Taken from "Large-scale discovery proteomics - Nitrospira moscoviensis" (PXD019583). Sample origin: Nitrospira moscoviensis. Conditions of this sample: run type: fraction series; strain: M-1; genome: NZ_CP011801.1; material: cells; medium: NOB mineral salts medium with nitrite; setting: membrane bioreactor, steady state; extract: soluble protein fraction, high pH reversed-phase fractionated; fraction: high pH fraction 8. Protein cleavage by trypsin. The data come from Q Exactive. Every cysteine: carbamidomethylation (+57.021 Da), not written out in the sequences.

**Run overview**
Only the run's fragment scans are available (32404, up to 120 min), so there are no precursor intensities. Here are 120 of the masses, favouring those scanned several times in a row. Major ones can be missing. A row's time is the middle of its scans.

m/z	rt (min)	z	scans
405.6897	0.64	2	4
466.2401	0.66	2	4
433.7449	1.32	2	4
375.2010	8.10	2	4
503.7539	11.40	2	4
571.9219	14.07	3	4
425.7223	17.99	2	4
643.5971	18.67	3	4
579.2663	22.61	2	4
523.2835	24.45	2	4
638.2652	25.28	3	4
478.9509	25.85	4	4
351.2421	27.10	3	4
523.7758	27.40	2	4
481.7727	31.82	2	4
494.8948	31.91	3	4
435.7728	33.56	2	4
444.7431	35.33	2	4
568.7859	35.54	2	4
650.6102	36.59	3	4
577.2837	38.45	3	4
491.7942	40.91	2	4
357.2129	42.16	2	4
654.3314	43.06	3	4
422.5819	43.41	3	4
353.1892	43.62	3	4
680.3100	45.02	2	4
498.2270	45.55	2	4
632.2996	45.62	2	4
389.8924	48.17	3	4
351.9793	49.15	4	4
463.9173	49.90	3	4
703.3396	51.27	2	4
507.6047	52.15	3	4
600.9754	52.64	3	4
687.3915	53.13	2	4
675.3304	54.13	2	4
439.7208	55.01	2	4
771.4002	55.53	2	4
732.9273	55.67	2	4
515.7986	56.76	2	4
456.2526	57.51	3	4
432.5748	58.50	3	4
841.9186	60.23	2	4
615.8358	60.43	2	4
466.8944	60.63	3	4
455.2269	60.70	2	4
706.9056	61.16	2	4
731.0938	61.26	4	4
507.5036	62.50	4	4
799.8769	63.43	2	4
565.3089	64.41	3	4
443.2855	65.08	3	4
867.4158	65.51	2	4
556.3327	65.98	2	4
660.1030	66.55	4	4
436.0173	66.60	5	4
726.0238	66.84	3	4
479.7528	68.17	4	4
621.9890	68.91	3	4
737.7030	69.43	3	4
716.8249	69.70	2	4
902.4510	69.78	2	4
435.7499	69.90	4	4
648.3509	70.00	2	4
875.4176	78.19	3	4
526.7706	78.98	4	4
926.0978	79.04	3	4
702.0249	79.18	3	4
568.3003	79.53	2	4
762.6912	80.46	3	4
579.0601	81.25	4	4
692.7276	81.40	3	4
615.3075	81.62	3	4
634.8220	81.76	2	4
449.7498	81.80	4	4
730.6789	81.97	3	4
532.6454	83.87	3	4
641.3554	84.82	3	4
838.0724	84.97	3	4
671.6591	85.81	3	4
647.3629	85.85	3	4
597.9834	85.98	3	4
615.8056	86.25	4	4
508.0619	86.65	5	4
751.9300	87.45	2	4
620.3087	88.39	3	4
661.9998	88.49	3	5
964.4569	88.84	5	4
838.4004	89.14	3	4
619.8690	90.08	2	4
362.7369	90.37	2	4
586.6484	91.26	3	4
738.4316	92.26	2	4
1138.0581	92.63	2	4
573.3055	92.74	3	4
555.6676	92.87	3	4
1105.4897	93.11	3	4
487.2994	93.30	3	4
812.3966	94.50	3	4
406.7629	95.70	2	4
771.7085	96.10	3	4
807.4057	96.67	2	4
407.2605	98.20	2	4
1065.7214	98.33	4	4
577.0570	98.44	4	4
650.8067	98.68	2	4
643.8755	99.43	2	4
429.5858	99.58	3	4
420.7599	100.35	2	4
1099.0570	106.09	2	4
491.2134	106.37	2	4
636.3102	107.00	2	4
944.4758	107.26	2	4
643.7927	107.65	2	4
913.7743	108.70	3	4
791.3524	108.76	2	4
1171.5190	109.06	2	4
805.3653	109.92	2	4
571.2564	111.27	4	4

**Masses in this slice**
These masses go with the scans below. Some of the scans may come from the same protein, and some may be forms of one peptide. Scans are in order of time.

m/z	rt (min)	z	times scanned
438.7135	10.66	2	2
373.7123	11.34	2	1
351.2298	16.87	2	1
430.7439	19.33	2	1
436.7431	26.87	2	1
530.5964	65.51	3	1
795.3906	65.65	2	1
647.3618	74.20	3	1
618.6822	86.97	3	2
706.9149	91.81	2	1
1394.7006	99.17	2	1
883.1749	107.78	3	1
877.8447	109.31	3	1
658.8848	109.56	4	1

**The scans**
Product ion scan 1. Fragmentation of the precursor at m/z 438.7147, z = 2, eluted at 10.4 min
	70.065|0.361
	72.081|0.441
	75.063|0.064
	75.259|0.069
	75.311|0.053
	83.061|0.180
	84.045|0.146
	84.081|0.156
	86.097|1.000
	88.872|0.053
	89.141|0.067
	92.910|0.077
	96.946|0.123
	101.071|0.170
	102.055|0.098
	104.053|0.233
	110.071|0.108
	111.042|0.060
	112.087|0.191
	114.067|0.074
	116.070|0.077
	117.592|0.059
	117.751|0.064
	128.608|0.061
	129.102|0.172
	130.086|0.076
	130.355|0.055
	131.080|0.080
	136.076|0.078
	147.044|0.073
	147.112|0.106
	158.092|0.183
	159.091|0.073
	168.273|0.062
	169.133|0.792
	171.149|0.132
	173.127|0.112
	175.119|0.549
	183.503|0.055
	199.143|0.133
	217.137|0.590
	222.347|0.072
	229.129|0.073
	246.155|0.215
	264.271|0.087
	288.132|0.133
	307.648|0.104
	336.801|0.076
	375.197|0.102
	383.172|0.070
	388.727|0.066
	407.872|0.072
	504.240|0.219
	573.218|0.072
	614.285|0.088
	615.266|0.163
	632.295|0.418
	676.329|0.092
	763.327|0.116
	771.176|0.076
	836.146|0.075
Suggested sequence: LMQEEAR
Conf.: confident
Fragment annotation:
175.119	y1
246.155	y2
375.197	y3
504.240	y4
632.295	y5
763.327	y6
158.092	y1-NH3
229.129	y2-NH3
614.285	y5-H2O
615.266	y5-NH3
307.648	y5-H2O 2+
217.137	a2
84.045	Imm-E-H2O
86.097	Imm-L/I
101.071	Imm-Q
102.055	Imm-E
104.053	Imm-M
112.087	Imm-R-NH3

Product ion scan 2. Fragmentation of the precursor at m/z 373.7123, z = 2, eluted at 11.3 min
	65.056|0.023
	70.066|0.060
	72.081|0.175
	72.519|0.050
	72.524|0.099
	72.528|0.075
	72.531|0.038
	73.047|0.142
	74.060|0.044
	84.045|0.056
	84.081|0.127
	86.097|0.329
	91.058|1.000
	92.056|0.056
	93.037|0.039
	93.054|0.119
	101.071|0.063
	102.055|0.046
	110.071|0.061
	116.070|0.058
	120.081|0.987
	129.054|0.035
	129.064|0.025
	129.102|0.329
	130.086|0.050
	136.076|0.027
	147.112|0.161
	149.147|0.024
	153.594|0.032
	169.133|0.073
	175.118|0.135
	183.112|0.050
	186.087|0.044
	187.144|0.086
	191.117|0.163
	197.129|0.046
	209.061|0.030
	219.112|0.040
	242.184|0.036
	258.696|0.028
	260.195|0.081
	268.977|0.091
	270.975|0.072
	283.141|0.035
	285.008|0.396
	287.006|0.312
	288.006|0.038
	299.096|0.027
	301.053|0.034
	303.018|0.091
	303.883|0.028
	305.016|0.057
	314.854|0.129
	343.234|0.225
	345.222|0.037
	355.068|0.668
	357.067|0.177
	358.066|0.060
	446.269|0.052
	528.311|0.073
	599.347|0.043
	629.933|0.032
Suggested sequence: FAGQPVK
Conf.: confident
Fragment annotation:
147.112	y1
343.234	y3
528.311	y5
599.347	y6
219.112	b2
129.102	y1-H2O
130.086	y1-NH3
191.117	a2
283.141	GQP internal
70.066	Imm-P
72.081	Imm-V
84.045	Imm-Q-NH3
84.081	Imm-K-NH3
101.071	Imm-Q
120.081	Imm-F

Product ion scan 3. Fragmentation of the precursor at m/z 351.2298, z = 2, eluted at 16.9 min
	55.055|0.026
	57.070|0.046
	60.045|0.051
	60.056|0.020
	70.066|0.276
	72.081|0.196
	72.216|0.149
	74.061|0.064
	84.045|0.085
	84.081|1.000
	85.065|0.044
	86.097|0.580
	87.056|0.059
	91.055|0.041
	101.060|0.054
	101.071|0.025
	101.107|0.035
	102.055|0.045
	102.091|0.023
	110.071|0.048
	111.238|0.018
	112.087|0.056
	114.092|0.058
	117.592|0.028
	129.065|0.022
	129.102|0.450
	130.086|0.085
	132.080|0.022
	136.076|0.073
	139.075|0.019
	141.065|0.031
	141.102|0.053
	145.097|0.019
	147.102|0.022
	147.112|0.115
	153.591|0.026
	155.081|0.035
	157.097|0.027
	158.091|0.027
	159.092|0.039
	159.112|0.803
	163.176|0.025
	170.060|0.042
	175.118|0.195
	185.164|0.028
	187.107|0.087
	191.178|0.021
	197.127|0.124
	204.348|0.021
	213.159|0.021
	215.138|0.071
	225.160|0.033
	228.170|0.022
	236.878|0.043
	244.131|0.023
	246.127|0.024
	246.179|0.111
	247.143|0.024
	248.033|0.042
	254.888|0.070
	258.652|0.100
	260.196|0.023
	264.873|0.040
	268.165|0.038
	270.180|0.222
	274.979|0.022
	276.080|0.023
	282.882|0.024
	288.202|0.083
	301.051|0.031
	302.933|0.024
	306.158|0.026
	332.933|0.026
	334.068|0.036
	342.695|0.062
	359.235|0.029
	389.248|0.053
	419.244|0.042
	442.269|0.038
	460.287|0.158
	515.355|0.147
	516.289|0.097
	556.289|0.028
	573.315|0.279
Suggested sequence: SVGVIVK
Conf.: probable
Fragment annotation:
147.112	y1
246.179	y2
515.355	y5
187.107	b2
244.131	b3
129.102	y1-H2O
130.086	y1-NH3
228.170	y2-H2O
60.045	a1
159.112	a2
270.180	GVI internal
72.081	Imm-V
84.081	Imm-K-NH3
86.097	Imm-L/I
101.107	Imm-K

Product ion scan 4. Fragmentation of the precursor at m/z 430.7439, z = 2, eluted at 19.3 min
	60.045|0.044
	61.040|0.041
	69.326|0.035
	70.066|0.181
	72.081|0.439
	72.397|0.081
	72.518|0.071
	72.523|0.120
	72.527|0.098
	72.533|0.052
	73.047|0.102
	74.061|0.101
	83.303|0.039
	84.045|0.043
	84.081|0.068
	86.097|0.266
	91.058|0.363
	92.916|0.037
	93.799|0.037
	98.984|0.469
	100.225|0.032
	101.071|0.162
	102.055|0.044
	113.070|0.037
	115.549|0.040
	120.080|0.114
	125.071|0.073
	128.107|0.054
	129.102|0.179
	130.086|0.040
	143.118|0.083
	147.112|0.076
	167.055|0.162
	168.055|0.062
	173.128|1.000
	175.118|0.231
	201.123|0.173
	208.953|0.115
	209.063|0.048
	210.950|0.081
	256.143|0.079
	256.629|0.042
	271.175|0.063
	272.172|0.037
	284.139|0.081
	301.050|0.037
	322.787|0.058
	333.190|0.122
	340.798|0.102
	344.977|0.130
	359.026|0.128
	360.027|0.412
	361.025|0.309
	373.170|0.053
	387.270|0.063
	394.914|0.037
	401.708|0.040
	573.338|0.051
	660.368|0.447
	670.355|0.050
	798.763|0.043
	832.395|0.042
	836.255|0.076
Suggested sequence: TVSGEVLR
Conf.: probable
Fragment annotation:
175.118	y1
387.270	y3
573.338	y5
660.368	y6
201.123	b2
271.175	y2-NH3
74.061	a1
173.128	a2
373.170	VSGE internal
60.045	Imm-S
72.081	Imm-V
84.045	Imm-E-H2O
86.097	Imm-L/I
102.055	Imm-E

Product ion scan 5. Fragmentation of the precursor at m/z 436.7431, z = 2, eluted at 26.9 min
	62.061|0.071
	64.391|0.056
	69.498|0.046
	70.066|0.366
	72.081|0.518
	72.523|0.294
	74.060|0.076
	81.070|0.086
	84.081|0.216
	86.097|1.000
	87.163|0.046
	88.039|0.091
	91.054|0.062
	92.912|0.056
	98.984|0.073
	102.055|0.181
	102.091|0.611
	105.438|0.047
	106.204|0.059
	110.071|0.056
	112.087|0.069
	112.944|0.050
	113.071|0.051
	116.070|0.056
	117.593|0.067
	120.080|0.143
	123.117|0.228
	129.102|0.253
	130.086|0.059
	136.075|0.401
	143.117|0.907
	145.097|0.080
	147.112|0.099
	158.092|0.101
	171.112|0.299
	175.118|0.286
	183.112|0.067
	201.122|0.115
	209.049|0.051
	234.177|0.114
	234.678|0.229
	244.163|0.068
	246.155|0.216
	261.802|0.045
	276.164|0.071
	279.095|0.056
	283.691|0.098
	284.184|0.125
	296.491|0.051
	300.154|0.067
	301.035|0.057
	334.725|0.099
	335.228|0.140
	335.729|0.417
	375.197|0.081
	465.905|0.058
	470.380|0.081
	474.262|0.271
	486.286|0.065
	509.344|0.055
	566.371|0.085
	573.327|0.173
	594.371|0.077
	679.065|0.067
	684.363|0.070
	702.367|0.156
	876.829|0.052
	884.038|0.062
Suggested sequence: GLEVVEAR
Conf.: confident
Fragment annotation:
175.118	y1
246.155	y2
375.197	y3
474.262	y4
573.327	y5
171.112	b2
300.154	b3
158.092	y1-NH3
684.363	y6-H2O
143.117	a2
72.081	Imm-V
86.097	Imm-L/I
102.055	Imm-E
112.087	Imm-R-NH3

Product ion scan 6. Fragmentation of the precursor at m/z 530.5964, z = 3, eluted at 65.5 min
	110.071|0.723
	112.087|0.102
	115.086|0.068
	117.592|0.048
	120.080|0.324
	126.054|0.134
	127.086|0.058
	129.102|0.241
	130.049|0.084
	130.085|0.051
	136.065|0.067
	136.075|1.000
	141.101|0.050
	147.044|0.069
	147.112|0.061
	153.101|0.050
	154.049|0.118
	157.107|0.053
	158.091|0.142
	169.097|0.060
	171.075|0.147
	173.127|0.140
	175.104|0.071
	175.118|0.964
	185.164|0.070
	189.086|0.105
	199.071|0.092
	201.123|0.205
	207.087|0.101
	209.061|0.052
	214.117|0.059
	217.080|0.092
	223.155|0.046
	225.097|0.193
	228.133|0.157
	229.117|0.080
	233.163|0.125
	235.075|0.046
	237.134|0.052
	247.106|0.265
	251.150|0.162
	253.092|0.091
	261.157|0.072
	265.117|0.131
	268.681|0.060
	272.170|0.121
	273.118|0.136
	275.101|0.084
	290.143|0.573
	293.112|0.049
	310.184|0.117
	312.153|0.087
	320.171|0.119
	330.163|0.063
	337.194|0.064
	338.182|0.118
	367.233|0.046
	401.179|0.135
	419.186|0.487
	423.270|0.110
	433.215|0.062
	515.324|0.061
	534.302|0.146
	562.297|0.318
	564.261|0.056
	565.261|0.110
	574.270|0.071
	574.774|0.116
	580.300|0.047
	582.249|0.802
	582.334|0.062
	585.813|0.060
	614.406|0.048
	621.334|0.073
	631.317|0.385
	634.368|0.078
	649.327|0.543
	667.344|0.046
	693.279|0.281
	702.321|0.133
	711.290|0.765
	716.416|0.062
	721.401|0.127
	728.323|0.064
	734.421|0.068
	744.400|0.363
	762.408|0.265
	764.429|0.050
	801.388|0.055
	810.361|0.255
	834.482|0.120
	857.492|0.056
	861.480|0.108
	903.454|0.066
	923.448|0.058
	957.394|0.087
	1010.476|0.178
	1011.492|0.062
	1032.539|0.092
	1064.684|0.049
Suggested sequence: ESIIHSLVEYEDR
Conf.: confident
Fragment annotation:
175.118	y1
290.143	y2
419.186	y3
582.249	y4
711.290	y5
810.361	y6
923.448	y7
1010.476	y8
574.270	y9 2+
217.080	b2
330.163	b3
580.300	b5
667.344	b6
157.107	y1-H2O
158.091	y1-NH3
273.118	y2-NH3
401.179	y3-H2O
693.279	y5-H2O
565.261	y9-H2O 2+
199.071	b2-H2O
312.153	b3-H2O
562.297	b5-H2O
649.327	b6-H2O
762.408	b7-H2O
861.480	b8-H2O
189.086	a2
173.127	SI-CO internal
201.123	SI internal
207.087	HS-H2O internal
223.155	IH-CO internal
225.097	HS internal
229.117	VE internal
251.150	IH internal
265.117	EY-CO internal
275.101	EY-H2O internal
293.112	EY internal
320.171	IHS-H2O internal
338.182	IHS internal
110.071	Imm-H
112.087	Imm-R-NH3
136.075	Imm-Y

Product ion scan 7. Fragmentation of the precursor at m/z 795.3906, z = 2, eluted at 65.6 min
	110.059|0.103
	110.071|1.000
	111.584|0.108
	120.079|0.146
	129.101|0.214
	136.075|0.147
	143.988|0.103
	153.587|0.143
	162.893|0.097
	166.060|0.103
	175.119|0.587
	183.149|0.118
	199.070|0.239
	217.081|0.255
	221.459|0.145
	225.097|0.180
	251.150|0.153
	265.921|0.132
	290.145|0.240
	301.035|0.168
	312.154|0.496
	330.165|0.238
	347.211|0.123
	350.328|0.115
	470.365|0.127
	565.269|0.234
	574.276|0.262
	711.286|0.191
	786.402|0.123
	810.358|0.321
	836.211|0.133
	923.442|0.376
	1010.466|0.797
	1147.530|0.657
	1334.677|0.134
Same neutral mass as scan 6, at another charge and at about the same time. The peaks in common include scan 6's b3, y1, y2, y5, y6, y7, y8 and y9 2+.
Suggested sequence: ESIIHSLVEYEDR
Conf.: confident
Fragment annotation:
175.119	y1
290.145	y2
711.286	y5
810.358	y6
923.442	y7
1010.466	y8
1147.530	y9
574.276	y9 2+
217.081	b2
330.165	b3
565.269	y9-H2O 2+
199.070	b2-H2O
312.154	b3-H2O
225.097	HS internal
251.150	IH internal
110.071	Imm-H
136.075	Imm-Y

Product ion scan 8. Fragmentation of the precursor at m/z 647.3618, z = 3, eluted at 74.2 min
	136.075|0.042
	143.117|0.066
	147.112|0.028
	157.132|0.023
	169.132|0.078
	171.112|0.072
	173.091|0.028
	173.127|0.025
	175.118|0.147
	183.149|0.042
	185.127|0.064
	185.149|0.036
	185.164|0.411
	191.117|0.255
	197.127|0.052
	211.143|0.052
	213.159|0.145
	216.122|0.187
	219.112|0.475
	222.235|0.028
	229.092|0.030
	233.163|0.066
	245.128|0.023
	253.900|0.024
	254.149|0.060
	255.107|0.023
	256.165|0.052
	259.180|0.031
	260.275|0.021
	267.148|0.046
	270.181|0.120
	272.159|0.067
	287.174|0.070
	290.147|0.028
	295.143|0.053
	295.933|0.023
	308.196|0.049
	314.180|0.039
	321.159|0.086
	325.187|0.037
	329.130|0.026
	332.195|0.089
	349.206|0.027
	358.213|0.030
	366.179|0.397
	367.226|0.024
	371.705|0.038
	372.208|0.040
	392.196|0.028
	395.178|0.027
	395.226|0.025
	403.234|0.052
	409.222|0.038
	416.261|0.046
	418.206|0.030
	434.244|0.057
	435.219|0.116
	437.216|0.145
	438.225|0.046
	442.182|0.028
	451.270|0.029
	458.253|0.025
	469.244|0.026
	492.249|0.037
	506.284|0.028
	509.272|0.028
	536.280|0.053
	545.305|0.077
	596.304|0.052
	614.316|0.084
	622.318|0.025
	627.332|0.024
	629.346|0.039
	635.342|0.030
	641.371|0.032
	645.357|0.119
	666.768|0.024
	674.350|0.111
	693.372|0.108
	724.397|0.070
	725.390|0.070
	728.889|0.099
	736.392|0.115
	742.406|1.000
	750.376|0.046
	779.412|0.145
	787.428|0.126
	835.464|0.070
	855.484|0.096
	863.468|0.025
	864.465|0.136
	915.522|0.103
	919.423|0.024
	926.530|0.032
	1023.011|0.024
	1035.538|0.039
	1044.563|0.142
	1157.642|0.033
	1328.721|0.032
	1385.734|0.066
Suggested sequence: VIGLTAGGNIEKLEEQIR
Conf.: confident
Fragment annotation:
175.118	y1
416.261	y3
545.305	y4
674.350	y5
787.428	y6
915.522	y7
1044.563	y8
1157.642	y9
1328.721	y11
1385.734	y12
693.372	y12 2+
728.889	y13 2+
779.412	y14 2+
864.465	y16 2+
213.159	b2
270.181	b3
185.164	a2
229.092	GGN internal
254.149	GLT-H2O internal
272.159	GLT internal
Further peaks fit a co-eluting peptide: AFFALPPLSNSK, 2+, precursor 646.35. Ions: y1 147.112, b2 219.112, b3 366.179, y4 435.219, b4 437.216, y6 645.357, y7 742.406, y9 926.530

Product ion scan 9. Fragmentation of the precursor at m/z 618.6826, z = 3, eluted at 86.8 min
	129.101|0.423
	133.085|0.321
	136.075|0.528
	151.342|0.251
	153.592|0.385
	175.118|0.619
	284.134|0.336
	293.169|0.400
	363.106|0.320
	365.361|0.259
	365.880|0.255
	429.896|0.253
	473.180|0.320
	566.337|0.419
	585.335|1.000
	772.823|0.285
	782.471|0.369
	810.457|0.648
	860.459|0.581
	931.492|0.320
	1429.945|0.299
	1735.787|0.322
Suggested sequence: RPQLAPFLAGFAPEALR
Conf.: probable
Fragment annotation:
175.118	y1
585.335	y5
293.169	y5 2+
860.459	y8
931.492	y9
566.337	b5
810.457	b7

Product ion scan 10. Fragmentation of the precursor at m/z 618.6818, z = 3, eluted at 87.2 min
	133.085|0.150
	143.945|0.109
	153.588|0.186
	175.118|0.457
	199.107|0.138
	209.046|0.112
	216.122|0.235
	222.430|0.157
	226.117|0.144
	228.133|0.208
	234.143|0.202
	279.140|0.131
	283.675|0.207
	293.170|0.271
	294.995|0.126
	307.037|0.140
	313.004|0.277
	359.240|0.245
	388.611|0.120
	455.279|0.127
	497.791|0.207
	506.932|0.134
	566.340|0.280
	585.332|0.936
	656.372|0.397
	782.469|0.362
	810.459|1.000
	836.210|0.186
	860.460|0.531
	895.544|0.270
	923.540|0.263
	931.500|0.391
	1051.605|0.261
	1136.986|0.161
The same precursor as scan 9 and at about the same time. Shared peaks include that scan's b5, b7, y1, y5, y5 2+, y8 and y9.
Suggested sequence: RPQLAPFLAGFAPEALR
Conf.: confident
Fragment annotation:
175.118	y1
359.240	y3
585.332	y5
293.170	y5 2+
656.372	y6
860.460	y8
931.500	y9
566.340	b5
283.675	b5 2+
810.459	b7
923.540	b8
497.791	b9 2+
1051.605	b10
782.469	a7
895.544	a8
226.117	PQ internal

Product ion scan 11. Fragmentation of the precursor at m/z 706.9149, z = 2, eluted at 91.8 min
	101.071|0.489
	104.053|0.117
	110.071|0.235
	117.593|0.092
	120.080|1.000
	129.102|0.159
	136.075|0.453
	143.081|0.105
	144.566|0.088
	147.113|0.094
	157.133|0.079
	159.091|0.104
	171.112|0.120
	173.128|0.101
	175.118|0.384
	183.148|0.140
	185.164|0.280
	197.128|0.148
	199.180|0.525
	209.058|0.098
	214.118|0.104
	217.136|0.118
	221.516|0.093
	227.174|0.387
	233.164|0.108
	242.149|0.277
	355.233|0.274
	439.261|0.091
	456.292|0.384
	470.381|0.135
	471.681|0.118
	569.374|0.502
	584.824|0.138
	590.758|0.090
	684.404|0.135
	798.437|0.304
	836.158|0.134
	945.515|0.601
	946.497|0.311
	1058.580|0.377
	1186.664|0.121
Suggested sequence: LLQLFNDLPIAR
Conf.: confident
Fragment annotation:
175.118	y1
456.292	y4
569.374	y5
684.404	y6
798.437	y7
945.515	y8
1186.664	y10
227.174	b2
355.233	b3
439.261	y4-NH3
584.824	y10-H2O 2+
199.180	a2
242.149	LQ internal
101.071	Imm-Q
120.080	Imm-F

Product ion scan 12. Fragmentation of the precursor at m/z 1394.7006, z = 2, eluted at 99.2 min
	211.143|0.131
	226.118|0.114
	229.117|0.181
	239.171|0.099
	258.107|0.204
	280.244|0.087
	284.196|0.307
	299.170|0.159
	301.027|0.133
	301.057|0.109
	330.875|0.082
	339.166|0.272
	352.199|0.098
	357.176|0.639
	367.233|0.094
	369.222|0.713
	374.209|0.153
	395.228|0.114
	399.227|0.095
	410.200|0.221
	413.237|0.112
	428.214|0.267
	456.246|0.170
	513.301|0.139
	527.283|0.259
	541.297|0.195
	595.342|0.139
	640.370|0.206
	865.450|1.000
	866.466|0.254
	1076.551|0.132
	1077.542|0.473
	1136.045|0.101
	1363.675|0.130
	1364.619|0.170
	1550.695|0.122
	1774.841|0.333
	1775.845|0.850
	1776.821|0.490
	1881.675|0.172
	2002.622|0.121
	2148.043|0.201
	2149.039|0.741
Suggested sequence: not identified

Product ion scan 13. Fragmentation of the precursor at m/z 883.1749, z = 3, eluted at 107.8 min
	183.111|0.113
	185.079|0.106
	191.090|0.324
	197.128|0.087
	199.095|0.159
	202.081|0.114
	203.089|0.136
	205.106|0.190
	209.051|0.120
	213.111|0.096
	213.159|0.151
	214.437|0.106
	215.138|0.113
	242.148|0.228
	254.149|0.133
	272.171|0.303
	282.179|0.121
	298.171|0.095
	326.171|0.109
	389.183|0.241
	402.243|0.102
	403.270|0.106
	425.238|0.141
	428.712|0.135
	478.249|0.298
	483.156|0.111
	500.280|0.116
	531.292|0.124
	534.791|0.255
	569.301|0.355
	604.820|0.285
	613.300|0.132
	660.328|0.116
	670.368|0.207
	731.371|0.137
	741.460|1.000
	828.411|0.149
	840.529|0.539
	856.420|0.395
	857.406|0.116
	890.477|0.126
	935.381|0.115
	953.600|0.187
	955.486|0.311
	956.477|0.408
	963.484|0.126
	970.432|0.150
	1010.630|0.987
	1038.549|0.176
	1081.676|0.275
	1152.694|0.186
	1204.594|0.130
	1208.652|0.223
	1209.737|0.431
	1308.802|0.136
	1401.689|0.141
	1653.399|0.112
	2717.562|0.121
Suggested sequence: VAAM[Oxidation]PGAELVISAIVGAAGLVPTLAAIR
Conf.: probable
Fragment annotation:
741.460	y7
840.529	y8
953.600	y9
1010.630	y10
1081.676	y11
1152.694	y12
1209.737	y13
1308.802	y14
242.148	b3
389.183	b4
856.420	b9
955.486	b10
1208.652	b13-H2O
197.128	VP internal
213.159	LV internal
215.138	TL internal

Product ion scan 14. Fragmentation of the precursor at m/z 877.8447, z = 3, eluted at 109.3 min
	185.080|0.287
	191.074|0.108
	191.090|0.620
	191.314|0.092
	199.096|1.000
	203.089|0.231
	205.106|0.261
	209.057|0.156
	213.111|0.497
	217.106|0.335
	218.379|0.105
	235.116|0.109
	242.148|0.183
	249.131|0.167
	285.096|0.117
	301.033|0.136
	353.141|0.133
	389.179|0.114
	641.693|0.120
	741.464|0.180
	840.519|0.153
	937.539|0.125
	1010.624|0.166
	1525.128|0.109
Relative to scan 13, the neutral mass is about 15.99 Da lighter. Recurring here: scan 13's b3, y7, y8 and y10.
Suggested sequence: VAAMPGAELVISAIVGAAGLVPTLAAIR
Conf.: possible
Fragment annotation:
741.464	y7
840.519	y8
1010.624	y10
242.148	b3

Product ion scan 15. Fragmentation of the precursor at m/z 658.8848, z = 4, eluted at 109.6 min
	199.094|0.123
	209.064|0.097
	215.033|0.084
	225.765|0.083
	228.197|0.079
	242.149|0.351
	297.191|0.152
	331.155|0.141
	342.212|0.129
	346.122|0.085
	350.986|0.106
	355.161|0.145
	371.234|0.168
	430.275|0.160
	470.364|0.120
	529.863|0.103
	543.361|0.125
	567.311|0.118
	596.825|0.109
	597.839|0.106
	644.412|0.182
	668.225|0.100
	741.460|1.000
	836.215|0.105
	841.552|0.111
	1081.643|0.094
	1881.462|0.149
Suggested sequence: VAAMPGAELVISAIVGAAGLVPTLAAIR via the M+1 peak
Conf.: possible
Fragment annotation:
430.275	y4
543.361	y5
644.412	y6
741.460	y7
371.234	y7 2+
1081.643	y23 2+
242.149	b3
342.212	y3-NH3
355.161	PGAE internal
567.311	PGAELV internal

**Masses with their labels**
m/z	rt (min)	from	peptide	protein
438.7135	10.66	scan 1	LMQEEAR	dxr
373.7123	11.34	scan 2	FAGQPVK	Putative Oxidoreductase with FAD/NAD(P)-binding domain (A0A0K2GBY1)
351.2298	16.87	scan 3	SVGVIVK	Putative Oxidoreductase with FAD/NAD(P)-binding domain (A0A0K2GBY1)
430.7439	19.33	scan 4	TVSGEVLR	Putative Oxidoreductase with FAD/NAD(P)-binding domain (A0A0K2GBY1)
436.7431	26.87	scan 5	GLEVVEAR	dxr
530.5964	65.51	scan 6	ESIIHSLVEYEDR	dxr
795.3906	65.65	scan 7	ESIIHSLVEYEDR	dxr
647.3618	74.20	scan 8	VIGLTAGGNIEKLEEQIR	dxr
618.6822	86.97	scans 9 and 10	RPQLAPFLAGFAPEALR	Putative Oxidoreductase with FAD/NAD(P)-binding domain (A0A0K2GBY1)
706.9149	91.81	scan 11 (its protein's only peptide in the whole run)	LLQLFNDLPIAR	histidine kinase (A0A0K2GFK1) (rests on one peptide)
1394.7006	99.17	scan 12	no label	-
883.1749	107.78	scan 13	VAAM[Oxidation]PGAELVISAIVGAAGLVPTLAAIR	dxr
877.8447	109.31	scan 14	VAAMPGAELVISAIVGAAGLVPTLAAIR (uncertain)	dxr, if the peptide is right
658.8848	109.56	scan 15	VAAMPGAELVISAIVGAAGLVPTLAAIR via the M+1 peak (uncertain)	dxr, if the peptide is right

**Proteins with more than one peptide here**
- Scans 1, 5, 6, 7, 8 and 13: 5 peptides of 1-deoxy-D-xylulose 5-phosphate reductoisomerase (dxr, A0A0K2GA35). These scans cover residues 30-47, 86-113, 132-138, 217-224 and 241-253 of its 386 residues. Scans 14 and 15 may belong here too.
- Scans 2, 3, 4, 9 and 10: 4 peptides of Putative Oxidoreductase with FAD/NAD(P)-binding domain (NITMOv2_2036, A0A0K2GBY1). These scans cover residues 53-69 and 194-215 of its 401 residues.